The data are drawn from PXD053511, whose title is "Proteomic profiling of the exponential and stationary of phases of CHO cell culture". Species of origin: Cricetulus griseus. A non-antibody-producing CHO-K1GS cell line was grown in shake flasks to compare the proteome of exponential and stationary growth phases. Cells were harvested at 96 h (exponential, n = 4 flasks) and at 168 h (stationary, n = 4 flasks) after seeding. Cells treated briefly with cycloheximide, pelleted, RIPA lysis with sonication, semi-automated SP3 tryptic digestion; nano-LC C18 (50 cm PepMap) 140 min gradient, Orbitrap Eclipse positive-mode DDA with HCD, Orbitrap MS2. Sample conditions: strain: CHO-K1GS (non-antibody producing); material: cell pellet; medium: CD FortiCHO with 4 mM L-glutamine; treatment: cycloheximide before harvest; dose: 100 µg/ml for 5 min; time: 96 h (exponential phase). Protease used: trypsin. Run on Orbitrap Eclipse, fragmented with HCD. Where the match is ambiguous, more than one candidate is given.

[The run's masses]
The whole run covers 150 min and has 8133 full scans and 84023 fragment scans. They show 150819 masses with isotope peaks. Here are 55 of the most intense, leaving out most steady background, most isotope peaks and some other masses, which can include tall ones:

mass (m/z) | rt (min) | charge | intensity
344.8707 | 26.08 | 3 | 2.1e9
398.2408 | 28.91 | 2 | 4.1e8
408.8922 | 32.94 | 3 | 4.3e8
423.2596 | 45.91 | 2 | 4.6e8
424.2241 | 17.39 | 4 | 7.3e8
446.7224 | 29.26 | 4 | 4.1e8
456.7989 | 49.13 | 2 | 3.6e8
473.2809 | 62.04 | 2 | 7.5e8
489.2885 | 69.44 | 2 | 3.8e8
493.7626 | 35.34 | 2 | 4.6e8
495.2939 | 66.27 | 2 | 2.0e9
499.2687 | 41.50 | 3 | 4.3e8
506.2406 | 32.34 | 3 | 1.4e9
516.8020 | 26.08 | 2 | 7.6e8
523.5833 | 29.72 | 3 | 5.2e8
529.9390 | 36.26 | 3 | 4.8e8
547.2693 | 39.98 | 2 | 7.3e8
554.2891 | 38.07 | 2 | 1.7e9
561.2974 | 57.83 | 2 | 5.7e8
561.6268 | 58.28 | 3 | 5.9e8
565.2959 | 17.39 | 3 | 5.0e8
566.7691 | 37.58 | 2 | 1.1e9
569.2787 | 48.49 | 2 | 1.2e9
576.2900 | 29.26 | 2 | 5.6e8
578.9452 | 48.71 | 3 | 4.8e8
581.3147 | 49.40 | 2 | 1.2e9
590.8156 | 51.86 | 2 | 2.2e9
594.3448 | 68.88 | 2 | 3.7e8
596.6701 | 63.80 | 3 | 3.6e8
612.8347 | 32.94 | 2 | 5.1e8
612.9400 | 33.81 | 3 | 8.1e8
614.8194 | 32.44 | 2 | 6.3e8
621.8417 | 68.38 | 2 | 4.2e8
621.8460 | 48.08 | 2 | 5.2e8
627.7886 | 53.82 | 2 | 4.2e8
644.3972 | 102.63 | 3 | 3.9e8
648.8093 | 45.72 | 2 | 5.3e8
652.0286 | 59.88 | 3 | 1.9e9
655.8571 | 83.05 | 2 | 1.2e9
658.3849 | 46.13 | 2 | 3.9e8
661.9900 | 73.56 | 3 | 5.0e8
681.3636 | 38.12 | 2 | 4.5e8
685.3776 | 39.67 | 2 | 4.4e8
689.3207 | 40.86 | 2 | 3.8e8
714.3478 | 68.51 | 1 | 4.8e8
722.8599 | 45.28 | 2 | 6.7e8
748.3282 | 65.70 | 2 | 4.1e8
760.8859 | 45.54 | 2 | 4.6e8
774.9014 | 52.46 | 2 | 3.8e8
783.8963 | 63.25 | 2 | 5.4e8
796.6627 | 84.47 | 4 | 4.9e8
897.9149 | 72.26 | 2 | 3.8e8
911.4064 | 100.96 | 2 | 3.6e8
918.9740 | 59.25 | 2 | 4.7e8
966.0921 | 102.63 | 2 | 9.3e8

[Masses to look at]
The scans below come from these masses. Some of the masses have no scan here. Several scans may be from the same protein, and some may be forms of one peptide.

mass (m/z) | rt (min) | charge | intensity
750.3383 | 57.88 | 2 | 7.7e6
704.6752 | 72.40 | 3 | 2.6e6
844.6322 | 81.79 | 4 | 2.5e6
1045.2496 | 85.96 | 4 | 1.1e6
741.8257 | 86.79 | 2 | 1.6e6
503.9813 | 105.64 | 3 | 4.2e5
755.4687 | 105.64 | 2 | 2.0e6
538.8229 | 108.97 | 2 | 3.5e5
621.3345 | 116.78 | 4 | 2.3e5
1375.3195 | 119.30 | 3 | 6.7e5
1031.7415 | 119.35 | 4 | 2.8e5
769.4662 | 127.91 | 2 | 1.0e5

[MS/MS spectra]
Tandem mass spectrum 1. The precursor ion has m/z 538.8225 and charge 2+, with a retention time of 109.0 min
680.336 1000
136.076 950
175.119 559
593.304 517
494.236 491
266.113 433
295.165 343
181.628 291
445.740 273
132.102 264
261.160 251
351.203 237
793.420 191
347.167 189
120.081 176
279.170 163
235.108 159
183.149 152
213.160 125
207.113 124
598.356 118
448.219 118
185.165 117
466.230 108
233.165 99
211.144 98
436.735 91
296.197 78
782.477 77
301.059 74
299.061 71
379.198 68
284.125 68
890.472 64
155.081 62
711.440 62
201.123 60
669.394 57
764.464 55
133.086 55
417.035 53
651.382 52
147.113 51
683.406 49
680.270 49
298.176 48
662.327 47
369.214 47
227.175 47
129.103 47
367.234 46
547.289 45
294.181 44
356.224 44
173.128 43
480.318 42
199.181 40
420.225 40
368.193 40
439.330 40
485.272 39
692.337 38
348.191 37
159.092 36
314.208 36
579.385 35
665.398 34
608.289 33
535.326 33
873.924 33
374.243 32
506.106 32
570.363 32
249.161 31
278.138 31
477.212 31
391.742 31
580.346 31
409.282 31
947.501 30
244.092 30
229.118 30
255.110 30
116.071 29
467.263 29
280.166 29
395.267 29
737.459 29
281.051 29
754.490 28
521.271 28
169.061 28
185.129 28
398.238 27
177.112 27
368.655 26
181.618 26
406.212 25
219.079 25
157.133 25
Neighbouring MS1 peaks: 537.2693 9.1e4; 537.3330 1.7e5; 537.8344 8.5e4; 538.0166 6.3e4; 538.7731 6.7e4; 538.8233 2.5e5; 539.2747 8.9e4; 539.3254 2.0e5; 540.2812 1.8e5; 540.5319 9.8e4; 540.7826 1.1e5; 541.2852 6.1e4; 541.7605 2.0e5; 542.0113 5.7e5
Labelled peaks: 132.102 is y1; 136.076 is imm Y; 185.165 is a2; 213.160 is b2; 295.165 is y2; 296.197 is int SII-H2O; 314.208 is int SII; 348.191 is y3-H2O; 398.238 is b4; 467.263 is b5-H2O; 485.272 is b5; 570.363 is a6; 580.346 is b6-H2O; 598.356 is b6; 711.440 is b7; 764.464 is b8-H2O; 782.477 is b8
Proposed peptide: LVGQSIIAYL
Assignment confidence: 95%
Could also be: none close

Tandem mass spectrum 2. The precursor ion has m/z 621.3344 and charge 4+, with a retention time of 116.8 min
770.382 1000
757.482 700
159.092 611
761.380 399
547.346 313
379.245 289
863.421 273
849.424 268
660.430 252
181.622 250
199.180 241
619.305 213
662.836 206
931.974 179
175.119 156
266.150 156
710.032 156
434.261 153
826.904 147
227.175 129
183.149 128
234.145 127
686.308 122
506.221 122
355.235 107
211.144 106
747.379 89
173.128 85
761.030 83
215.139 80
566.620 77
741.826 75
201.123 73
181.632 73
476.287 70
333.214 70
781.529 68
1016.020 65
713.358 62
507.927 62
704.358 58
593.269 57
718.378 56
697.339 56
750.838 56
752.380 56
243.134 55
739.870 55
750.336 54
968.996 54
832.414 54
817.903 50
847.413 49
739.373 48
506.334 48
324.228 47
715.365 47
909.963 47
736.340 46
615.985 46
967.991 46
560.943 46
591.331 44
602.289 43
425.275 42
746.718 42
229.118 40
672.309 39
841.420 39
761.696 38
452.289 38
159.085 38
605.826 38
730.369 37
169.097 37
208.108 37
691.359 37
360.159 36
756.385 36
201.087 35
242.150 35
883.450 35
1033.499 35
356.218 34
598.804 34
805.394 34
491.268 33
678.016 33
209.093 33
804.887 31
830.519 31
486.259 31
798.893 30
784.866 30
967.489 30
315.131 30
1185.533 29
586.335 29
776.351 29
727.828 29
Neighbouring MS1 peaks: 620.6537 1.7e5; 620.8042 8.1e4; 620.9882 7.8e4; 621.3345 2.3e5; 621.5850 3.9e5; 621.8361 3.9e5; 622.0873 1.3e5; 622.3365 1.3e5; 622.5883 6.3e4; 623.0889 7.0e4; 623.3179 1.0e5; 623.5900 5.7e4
Labelled peaks: 159.092 is imm W; 199.180 is a2; 227.175 is b2; 234.145 is y2; 266.150 is int PPA; 324.228 is int PLL; 333.214 is y3; 355.235 is b3; 379.245 is y7++; 425.275 is int PLLT; 434.261 is y4; 452.289 is b4; 476.287 is int PPAPI; 547.346 is y5; 660.430 is y6; 752.380 is y13-H2O++; 757.482 is y7; 761.380 is y13++; 817.903 is y14-H2O++; 826.904 is y14++; 830.519 is b8; 883.450 is y15++; 931.974 is y16++; 967.489 is y17++; 967.991 is y17++ isotope; 1016.020 is y18++
Proposed peptide: LLQPPAPIMPLDTNWPLLTVSK with a calcium ion in place of two protons (+37.947 Da) (unlocalised)
Assignment confidence: 90%
Could also be: none close

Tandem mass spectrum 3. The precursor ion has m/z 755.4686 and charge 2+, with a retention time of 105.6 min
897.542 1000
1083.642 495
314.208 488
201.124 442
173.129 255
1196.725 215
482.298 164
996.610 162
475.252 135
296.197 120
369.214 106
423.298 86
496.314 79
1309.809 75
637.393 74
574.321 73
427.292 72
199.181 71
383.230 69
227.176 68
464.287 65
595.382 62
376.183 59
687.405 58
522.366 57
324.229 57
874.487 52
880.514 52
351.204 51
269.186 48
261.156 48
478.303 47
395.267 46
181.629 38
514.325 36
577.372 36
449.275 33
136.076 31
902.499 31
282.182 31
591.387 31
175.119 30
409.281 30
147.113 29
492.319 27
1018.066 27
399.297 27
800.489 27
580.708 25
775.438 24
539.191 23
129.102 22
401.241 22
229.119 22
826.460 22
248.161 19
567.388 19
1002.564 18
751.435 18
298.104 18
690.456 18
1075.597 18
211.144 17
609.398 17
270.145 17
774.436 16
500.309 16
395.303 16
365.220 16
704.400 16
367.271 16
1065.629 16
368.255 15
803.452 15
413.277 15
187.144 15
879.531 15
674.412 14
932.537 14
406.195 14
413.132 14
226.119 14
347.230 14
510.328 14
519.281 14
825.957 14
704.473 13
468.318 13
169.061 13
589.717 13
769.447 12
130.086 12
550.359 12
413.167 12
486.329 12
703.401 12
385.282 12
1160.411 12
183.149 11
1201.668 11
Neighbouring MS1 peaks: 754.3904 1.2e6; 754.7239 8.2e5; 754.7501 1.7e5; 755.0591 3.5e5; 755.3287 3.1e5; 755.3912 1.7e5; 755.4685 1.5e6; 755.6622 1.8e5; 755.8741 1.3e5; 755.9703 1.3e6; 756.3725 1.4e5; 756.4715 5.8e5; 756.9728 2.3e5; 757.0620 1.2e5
Labelled peaks: 129.102 is y1-H2O; 130.086 is y1-NH3; 147.113 is y1; 173.129 is a2; 183.149 is int PL-CO; 199.181 is int IL-CO; 201.124 is b2; 211.144 is int PL; 227.176 is int IL; 261.156 is y2; 296.197 is b3-H2O; 314.208 is b3; 324.229 is int PLL; 376.183 is y3; 399.297 is a4; 409.281 is b4-H2O; 413.277 is int LLSV; 423.298 is int VPLL; 427.292 is b4; 449.275 is y8++; 475.252 is y4; 486.329 is a5; 496.314 is b5-H2O; 514.325 is b5; 522.366 is int PLLVV; 574.321 is y5; 595.382 is b6-H2O; 637.393 is int PLLVVD; 687.405 is y6; 800.489 is y7; 879.531 is y8-H2O; 880.514 is y8-NH3; 897.542 is y8; 996.610 is y9; 1065.629 is y10-H2O; 1083.642 is y10; 1196.725 is y11; 1309.809 is y12
Proposed peptide: SILLSVPLLVVDNK
Assignment confidence: 99%
Could also be: none close
Further peaks fit a co-eluting peptide: SINPDEAVAYGAAVQAAILSGDK, 3+, precursor 754.06. Ions: 406.195 is y4; 519.281 is y5; 703.401 is y7; 774.436 is y8; 902.499 is y9

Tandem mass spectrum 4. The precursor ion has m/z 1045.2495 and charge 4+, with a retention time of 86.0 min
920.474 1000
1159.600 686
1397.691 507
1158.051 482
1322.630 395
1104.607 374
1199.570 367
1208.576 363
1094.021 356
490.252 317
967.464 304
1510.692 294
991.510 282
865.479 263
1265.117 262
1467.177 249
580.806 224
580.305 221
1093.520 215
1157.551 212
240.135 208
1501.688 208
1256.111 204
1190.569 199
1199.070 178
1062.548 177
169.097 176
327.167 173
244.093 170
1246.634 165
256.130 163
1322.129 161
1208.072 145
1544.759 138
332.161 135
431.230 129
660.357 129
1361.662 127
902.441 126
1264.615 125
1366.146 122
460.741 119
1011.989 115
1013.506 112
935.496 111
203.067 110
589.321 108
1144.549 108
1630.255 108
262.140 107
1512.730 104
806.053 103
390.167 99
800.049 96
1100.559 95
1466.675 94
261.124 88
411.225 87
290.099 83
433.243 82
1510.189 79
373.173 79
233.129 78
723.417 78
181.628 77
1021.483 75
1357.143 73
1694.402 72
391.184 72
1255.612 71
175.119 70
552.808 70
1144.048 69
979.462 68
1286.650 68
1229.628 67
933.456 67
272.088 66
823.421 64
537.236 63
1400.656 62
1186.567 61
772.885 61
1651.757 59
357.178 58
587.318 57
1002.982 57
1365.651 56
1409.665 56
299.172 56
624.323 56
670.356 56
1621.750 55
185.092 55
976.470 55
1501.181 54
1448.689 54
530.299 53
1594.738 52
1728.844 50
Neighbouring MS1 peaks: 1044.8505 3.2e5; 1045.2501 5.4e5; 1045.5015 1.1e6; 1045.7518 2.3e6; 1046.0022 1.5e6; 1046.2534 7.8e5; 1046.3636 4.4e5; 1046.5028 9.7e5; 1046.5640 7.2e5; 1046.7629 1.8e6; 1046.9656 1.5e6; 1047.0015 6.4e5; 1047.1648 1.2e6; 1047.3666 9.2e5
Labelled peaks: 169.097 is int PA; 185.092 is int PS; 203.067 is int DS; 233.129 is int PY-CO; 240.135 is int PAA; 244.093 is b3; 256.130 is int SPA; 261.124 is int PY; 262.140 is y2; 272.088 is int DSS-H2O; 290.099 is int DSS; 327.167 is int SPAA; 332.161 is int APY; 357.178 is b4; 373.173 is y3-H2O; 391.184 is y3; 431.230 is int PYAV; 433.243 is int YAVV; 460.741 is y8++; 490.252 is y4; 530.299 is int PYAVV; 580.305 is y11++; 580.806 is y11++ isotope; 589.321 is y5; 660.357 is y6; 723.417 is b7; 823.421 is y7; 920.474 is y8; 935.496 is b9; 967.464 is b18-H2O++; 976.470 is b18++; 991.510 is y9; 1002.982 is b19-H2O++; 1011.989 is b19++; 1062.548 is y10; 1093.520 is b20++; 1094.021 is b20++ isotope; 1157.551 is b21++; 1158.051 is b21++ isotope; 1159.600 is y11; 1199.070 is b22-H2O++; 1199.570 is b22-NH3++; 1208.072 is b22++; 1208.576 is b22++ isotope; 1229.628 is b11; 1246.634 is y12; 1255.612 is b23-H2O++; 1256.111 is b23-NH3++; 1264.615 is b23++; 1265.117 is b23++ isotope; 1286.650 is b12; 1322.129 is b24++; 1322.630 is b24++ isotope; 1357.143 is b25-NH3++; 1361.662 is y13; 1365.651 is b25++; 1366.146 is b25++ isotope; 1400.656 is b26-NH3++; 1448.689 is y14; 1466.675 is b27++; 1467.177 is b27++ isotope; 1501.181 is b28-H2O++; 1501.688 is b28-NH3++; 1510.189 is b28++
Proposed peptide: GGELPLRPDFFGPSQEHSAYQTIDSSDSPAAPYAVVEDK
Assignment confidence: 99%
Could also be: none close

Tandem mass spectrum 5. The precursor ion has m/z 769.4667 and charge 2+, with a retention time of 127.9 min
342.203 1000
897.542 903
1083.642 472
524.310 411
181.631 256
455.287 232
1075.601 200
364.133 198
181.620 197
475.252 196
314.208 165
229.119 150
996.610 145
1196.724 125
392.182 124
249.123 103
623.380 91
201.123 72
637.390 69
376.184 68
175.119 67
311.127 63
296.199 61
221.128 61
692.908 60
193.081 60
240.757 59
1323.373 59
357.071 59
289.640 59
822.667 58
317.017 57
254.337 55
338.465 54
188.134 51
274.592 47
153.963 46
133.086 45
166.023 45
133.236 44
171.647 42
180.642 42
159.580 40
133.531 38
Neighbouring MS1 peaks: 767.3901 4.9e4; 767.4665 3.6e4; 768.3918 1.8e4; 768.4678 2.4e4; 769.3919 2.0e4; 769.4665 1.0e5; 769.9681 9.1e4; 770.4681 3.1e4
Compared with scan 3, this peptide measures about 28.00 Da heavier. Recurring here: scan 3's y3, y4, y8, y9, y10 and y11. Shifted by that mass: scan 3's b2 to 229.119, b3 to 342.203, b4 to 455.287.
Labelled peaks: 201.123 is a2; 229.119 is b2; 314.208 is a3; 342.203 is b3; 376.184 is y3; 455.287 is b4; 475.252 is y4; 524.310 is b5-H2O; 623.380 is b6-H2O; 637.390 is int PLLVVD; 897.542 is y8; 996.610 is y9; 1083.642 is y10; 1196.724 is y11
Proposed peptide: [+27.9949]-SILLSVPLLVVDNK
Assignment confidence: 50%
Could also be: S[+27.9949]ILLSVPLLVVDNK, probability 35%

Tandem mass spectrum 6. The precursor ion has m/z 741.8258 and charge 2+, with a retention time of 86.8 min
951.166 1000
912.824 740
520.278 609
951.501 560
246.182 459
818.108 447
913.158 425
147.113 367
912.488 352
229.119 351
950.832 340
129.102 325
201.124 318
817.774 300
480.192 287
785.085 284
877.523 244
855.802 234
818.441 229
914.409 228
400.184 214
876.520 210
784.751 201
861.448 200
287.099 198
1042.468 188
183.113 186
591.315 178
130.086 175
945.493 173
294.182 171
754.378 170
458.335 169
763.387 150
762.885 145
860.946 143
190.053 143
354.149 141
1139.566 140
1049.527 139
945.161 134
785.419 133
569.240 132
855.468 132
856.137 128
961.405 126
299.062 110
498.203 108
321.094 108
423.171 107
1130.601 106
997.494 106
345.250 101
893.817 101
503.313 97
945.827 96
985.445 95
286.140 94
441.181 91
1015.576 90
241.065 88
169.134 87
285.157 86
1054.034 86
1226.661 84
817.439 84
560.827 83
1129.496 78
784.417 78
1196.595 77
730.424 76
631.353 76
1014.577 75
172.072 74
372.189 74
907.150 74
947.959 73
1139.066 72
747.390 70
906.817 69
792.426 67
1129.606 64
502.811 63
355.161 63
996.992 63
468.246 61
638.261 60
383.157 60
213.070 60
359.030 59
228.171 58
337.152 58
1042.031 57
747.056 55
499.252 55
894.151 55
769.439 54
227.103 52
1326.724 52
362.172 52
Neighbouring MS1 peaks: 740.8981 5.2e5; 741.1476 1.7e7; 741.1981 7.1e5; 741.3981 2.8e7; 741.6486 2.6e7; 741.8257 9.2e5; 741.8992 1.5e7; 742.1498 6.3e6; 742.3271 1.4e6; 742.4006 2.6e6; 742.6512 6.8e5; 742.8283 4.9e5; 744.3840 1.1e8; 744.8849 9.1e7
Labelled peaks: 129.102 is y1-H2O; 130.086 is y1-NH3; 147.113 is y1; 213.070 is a2; 241.065 is b2; 294.182 is y2; 354.149 is b3; 423.171 is b4-H2O; 441.181 is b4; 480.192 is b5-H2O; 498.203 is b5; 520.278 is y4; 569.240 is b6; 591.315 is y5; 754.378 is y6; 914.409 is y7; 985.445 is y8; 1042.468 is y9; 1129.496 is y10
Proposed peptide: C[+39.9949]PLSGAC[+57.0215]YAPEFK
Assignment confidence: 75%
Could also be: none close

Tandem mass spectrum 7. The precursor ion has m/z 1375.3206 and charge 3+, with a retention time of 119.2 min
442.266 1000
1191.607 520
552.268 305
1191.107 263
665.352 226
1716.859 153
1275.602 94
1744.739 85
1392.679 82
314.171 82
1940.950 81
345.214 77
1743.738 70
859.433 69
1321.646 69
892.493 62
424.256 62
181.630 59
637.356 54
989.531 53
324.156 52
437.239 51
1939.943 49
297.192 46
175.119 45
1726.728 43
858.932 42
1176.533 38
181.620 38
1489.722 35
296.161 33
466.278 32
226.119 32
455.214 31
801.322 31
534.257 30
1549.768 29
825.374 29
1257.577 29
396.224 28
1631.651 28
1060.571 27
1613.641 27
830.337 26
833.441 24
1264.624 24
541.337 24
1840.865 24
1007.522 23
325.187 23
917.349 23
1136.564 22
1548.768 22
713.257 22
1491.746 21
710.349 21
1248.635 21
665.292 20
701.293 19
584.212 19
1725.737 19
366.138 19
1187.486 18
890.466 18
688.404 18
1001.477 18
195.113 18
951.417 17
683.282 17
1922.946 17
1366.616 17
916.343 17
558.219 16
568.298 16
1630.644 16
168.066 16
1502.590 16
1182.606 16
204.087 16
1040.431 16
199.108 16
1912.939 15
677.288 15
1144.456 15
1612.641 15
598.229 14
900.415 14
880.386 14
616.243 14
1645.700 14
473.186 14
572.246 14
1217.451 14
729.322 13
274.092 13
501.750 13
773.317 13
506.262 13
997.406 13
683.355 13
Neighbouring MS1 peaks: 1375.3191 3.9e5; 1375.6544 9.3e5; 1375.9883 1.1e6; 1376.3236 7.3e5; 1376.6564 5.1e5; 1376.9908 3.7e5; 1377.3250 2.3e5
Labelled peaks: 195.113 is int PP; 199.108 is int PT; 226.119 is int PAG; 296.161 is int PPT; 324.156 is int PPE; 325.187 is int PAGV; 345.214 is y3; 396.224 is int PAGVA; 424.256 is y4-H2O; 437.239 is int ELPP; 442.266 is y4; 455.214 is int PELD; 473.186 is int DVEE; 541.337 is y5; 552.268 is int PPELD; 558.219 is b6; 568.298 is int PELDI; 665.352 is int PPELDI; 688.404 is y6; 773.317 is a8; 801.322 is b8; 858.932 is y18++; 859.433 is y18++ isotope; 892.493 is y8; 916.343 is b9; 997.406 is b10-H2O; 1007.522 is y9; 1136.564 is y10; 1144.456 is b11; 1191.107 is y24++; 1191.607 is y24++ isotope; 1264.624 is y12; 1321.646 is y13; 1392.679 is y14; 1491.746 is y15; 1548.768 is y16; 1549.768 is y16 isotope; 1612.641 is b15-H2O; 1613.641 is b15-H2O isotope; 1630.644 is b15; 1631.651 is b15 isotope; 1716.859 is y18; 1725.737 is b16-H2O; 1743.738 is b16; 1744.739 is b16 isotope
Proposed peptide: GQEEGGGWDVEEDLELPPELDIPAGVAGGAEDGFFVPPTK
Assignment confidence: 99%
Could also be: none close

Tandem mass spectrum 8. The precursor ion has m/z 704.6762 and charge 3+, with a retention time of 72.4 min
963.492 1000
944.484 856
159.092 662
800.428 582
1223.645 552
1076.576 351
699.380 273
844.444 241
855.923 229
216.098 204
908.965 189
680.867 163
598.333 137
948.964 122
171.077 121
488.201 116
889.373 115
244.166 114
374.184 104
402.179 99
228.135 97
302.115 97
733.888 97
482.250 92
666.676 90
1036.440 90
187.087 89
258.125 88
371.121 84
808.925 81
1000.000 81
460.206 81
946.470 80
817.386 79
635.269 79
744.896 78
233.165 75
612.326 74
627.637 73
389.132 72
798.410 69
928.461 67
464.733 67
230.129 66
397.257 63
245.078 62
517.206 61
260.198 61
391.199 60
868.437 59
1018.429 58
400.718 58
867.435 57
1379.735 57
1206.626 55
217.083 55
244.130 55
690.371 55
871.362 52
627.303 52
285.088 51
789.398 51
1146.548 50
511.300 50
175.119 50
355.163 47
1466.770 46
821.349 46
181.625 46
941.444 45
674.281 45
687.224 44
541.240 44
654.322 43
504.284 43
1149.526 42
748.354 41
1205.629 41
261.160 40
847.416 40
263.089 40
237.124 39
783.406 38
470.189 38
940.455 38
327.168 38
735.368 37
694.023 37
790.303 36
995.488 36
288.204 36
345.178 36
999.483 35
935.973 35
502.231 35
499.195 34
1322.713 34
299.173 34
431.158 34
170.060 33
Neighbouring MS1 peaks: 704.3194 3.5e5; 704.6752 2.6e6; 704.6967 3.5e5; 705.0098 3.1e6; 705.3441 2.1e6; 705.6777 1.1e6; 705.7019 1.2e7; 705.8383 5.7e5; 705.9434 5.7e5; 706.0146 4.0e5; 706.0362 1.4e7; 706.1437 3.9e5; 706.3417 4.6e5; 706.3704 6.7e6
Labelled peaks: 159.092 is imm W; 216.098 is b3; 217.083 is int ES; 230.129 is int AW-CO; 233.165 is int FI-CO; 244.130 is int SGV; 245.078 is int DE; 258.125 is int AW; 260.198 is y2; 261.160 is int FI; 302.115 is int WD; 374.184 is a4; 389.132 is int DESG; 391.199 is int SGVF; 397.257 is y3; 400.718 is y7++; 402.179 is b4; 431.158 is int WDE; 482.250 is y8++; 499.195 is b5-H2O; 511.300 is y4; 517.206 is b5; 598.333 is y5; 612.326 is y10++; 690.371 is y12++; 699.380 is y6; 733.888 is y13++; 783.406 is y7-NH3; 789.398 is y14-H2O++; 790.303 is b8; 798.410 is y14++; 800.428 is y7; 847.416 is y15-NH3++; 855.923 is y15++; 871.362 is b9-H2O; 889.373 is b9; 940.455 is y16-NH3++; 946.470 is y8-NH3; 948.964 is y16++; 963.492 is y8; 1018.429 is b10-H2O; 1036.440 is b10; 1076.576 is y9; 1149.526 is b11; 1205.629 is y10-H2O; 1206.626 is y10-NH3; 1223.645 is y10; 1322.713 is y11; 1379.735 is y12; 1466.770 is y13
Proposed peptide: SGAWDESGVFIYTTSNHIK
Assignment confidence: 99%
Could also be: none close

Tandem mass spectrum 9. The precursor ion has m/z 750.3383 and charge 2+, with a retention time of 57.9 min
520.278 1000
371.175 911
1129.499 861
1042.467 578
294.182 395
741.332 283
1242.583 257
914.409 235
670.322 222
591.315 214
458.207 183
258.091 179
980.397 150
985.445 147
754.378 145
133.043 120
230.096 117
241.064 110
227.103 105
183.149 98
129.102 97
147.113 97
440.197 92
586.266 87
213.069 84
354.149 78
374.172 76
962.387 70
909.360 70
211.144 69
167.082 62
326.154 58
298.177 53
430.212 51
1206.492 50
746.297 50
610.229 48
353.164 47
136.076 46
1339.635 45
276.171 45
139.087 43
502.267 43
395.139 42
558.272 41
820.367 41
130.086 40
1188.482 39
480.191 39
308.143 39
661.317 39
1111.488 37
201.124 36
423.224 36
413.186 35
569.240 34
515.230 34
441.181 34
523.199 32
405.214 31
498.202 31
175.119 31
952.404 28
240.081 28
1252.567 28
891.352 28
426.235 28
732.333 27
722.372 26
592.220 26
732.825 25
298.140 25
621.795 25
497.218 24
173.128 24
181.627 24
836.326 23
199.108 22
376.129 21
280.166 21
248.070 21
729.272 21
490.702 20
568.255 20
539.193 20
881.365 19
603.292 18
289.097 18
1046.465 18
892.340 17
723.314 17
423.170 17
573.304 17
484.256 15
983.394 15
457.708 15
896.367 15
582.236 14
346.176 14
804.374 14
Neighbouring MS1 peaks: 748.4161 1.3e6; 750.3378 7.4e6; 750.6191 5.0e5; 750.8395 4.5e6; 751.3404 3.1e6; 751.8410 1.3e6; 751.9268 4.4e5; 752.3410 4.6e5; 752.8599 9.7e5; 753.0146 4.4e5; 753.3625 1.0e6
Labelled peaks: 129.102 is y1-H2O; 130.086 is y1-NH3; 133.043 is a1; 136.076 is imm Y; 147.113 is y1; 173.128 is int LS-CO; 183.149 is int PL-CO; 199.108 is int PE-CO; 201.124 is int LS; 211.144 is int PL; 227.103 is int PE; 230.096 is a2; 240.081 is b2-H2O; 258.091 is b2; 276.171 is y2-H2O; 280.166 is int PLS-H2O; 289.097 is int GAC[+57.0215]; 294.182 is y2; 298.140 is int APE; 298.177 is int PLS; 353.164 is b3-H2O; 371.175 is b3; 374.172 is int PEF; 376.129 is int SGAC[+57.0215]; 395.139 is int AC[+57.0215]Y; 405.214 is y3-H2O; 423.224 is y3; 426.235 is int PLSGA; 430.212 is a4; 440.197 is b4-H2O; 457.708 is y7++; 458.207 is b4; 497.218 is b5-H2O; 502.267 is y4-H2O; 515.230 is b5; 520.278 is y4; 558.272 is a6; 568.255 is b6-H2O; 573.304 is y5-H2O; 586.266 is b6; 591.315 is y5; 621.795 is y11++; 661.317 is y12-H2O++; 670.322 is y12++; 741.332 is precursor-H2O++; 746.297 is b7; 754.378 is y6; 881.365 is a8; 891.352 is b8-H2O; 909.360 is b8; 914.409 is y7; 952.404 is a9; 962.387 is b9-H2O; 980.397 is b9; 985.445 is y8; 1042.467 is y9; 1111.488 is y10-H2O; 1129.499 is y10; 1188.482 is b11-H2O; 1206.492 is b11; 1242.583 is y11; 1339.635 is y12
Proposed peptide: C[+57.0215]PLSGAC[+57.0215]YAPEFK
Assignment confidence: 99%
Could also be: none close

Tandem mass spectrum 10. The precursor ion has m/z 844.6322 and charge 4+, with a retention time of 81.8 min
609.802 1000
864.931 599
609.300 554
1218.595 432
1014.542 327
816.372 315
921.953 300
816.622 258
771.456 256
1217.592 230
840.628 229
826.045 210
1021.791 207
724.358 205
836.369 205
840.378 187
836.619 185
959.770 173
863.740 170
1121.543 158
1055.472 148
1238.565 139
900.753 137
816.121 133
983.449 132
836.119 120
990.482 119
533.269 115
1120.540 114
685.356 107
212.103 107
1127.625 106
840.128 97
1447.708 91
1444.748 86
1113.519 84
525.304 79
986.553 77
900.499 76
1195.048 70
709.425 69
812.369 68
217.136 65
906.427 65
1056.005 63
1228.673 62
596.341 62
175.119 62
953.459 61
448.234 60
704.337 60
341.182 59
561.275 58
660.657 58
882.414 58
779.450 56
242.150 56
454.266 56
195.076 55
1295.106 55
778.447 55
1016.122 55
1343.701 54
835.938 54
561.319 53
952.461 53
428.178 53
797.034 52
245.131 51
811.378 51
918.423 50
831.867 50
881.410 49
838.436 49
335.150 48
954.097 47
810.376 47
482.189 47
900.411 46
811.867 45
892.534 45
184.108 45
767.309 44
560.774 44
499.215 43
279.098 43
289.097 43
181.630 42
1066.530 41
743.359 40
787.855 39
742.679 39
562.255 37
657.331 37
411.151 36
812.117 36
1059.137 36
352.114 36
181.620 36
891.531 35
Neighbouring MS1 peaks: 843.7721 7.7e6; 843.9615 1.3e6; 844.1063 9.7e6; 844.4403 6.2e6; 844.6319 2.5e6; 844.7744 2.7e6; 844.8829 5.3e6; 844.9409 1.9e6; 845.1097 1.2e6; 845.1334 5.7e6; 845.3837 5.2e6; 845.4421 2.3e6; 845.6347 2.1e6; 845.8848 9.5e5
Labelled peaks: 175.119 is y1; 184.108 is a2; 195.076 is b2-NH3; 212.103 is b2; 411.151 is b4-NH3; 428.178 is b4; 482.189 is b5-NH3; 499.215 is b5; 660.657 is y16+++; 685.356 is y11++; 704.337 is y17+++; 742.679 is y18+++; 767.309 is b13++; 797.034 is y19+++; 816.121 is y27++++; 816.372 is y27++++ isotope; 816.622 is y27++++ 2nd isotope; 826.045 is y20+++; 840.128 is precursor-H2O++++; 840.378 is precursor-NH3++++; 840.628 is precursor-NH3++++ isotope; 863.740 is y21+++; 864.931 is y14++; 906.427 is y22+++; 921.953 is y15++; 959.770 is y23+++; 983.449 is y24+++; 990.482 is y16++; 1021.791 is y25+++; 1055.472 is y26+++; 1056.005 is y17++; 1113.519 is y18++; 1195.048 is y19++; 1238.565 is y20++; 1295.106 is y21++
Proposed peptide: NPTDAC[+57.0215]QLSYDMHNPFDIC[+57.0215]AASYRPIYR
Assignment confidence: 99%
Could also be: none close
Further peaks fit a co-eluting peptide: TPAALAALSLTGSGTPPAAANYPSSSR, 3+, precursor 843.77. Ions: 341.182 is b4; 454.266 is b5; 525.304 is b6; 533.269 is y5; 596.341 is b7; 709.425 is b8; 810.376 is y7; 881.410 is y8; 1120.540 is y11; 1217.592 is y12

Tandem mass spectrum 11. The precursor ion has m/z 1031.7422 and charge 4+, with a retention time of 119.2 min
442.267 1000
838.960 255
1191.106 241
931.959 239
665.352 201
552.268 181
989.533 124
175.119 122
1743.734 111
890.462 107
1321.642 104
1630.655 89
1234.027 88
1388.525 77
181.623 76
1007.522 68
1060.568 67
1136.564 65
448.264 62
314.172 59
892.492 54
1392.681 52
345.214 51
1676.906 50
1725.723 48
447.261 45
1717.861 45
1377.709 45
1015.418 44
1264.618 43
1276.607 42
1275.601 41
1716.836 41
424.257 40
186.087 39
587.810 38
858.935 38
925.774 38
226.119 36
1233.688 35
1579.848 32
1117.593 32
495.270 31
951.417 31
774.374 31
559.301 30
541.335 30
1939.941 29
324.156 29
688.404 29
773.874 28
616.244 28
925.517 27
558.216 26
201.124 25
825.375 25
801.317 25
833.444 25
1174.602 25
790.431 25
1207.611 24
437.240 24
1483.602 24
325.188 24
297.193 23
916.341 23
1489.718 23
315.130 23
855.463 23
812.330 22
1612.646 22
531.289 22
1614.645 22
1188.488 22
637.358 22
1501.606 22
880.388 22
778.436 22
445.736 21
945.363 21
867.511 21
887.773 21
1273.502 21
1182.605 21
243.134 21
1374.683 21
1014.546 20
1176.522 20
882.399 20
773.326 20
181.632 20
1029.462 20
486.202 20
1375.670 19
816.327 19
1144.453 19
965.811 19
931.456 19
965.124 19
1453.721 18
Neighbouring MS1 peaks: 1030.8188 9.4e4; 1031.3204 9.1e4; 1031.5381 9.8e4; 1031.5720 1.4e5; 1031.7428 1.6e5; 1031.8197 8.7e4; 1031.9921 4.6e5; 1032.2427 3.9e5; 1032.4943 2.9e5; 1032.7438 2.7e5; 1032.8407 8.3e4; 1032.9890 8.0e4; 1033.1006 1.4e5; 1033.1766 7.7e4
The same neutral mass as scan 7, at another charge and at about the same time. Recurring here: scan 7's y8, y9, y10, y12, y13, y14, y18++ and y24++.
Labelled peaks: 186.087 is b2; 226.119 is int PAG; 243.134 is int LE; 315.130 is b3; 324.156 is int PPE; 325.188 is int PAGV; 345.214 is y3; 424.257 is y4-H2O; 437.240 is int ELPP; 442.267 is y4; 541.335 is y5; 552.268 is int PPELD; 558.216 is b6; 665.352 is int PPELDI; 688.404 is y6; 773.326 is a8; 801.317 is b8; 858.935 is y18++; 892.492 is y8; 916.341 is b9; 1007.522 is y9; 1015.418 is b10; 1136.564 is y10; 1144.453 is b11; 1191.106 is y24++; 1207.611 is y11; 1264.618 is y12; 1273.502 is b12; 1321.642 is y13; 1388.525 is b13; 1392.681 is y14; 1483.602 is b14-H2O; 1501.606 is b14; 1612.646 is b15-H2O; 1630.655 is b15; 1725.723 is b16-H2O; 1743.734 is b16
Proposed peptide: GQEEGGGWDVEEDLELPPELDIPAGVAGGAEDGFFVPPTK
Assignment confidence: 99%
Could also be: none close

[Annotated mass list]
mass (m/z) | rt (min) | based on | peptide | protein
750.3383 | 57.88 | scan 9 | C[+57.0215]PLSGAC[+57.0215]YAPEFK | Copa
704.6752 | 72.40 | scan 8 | SGAWDESGVFIYTTSNHIK | Copa
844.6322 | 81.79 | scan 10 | NPTDAC[+57.0215]QLSYDMHNPFDIC[+57.0215]AASYRPIYR | Copa
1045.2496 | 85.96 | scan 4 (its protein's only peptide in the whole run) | GGELPLRPDFFGPSQEHSAYQTIDSSDSPAAPYAVVEDK | Agtrap (rests on one peptide)
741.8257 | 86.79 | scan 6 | C[+39.9949]PLSGAC[+57.0215]YAPEFK (uncertain) | Copa, if the peptide is right
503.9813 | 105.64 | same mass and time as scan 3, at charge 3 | SILLSVPLLVVDNK | Copa
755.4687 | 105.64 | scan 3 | SILLSVPLLVVDNK | Copa
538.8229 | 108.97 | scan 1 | LVGQSIIAYL | Copa
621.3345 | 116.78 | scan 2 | LLQPPAPIMPLDTNWPLLTVSK with a calcium ion in place of two protons (+37.947 Da); the site is not settled | Copa
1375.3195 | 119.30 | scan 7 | GQEEGGGWDVEEDLELPPELDIPAGVAGGAEDGFFVPPTK | Copa
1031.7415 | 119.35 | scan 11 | GQEEGGGWDVEEDLELPPELDIPAGVAGGAEDGFFVPPTK | Copa
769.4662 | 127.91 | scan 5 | [+27.9949]-SILLSVPLLVVDNK (site uncertain) | Copa

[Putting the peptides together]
- Scans 1, 2, 3, 5, 7, 8, 9, 10 and 11: 7 peptides of Coatomer subunit alpha (Copa, G3H7Y0). These scans cover residues 532-550, 620-629, 794-815, 873-912, 1031-1044, 1151-1178 and 1185-1197 of its 1224 residues. Scan 6 may belong here too.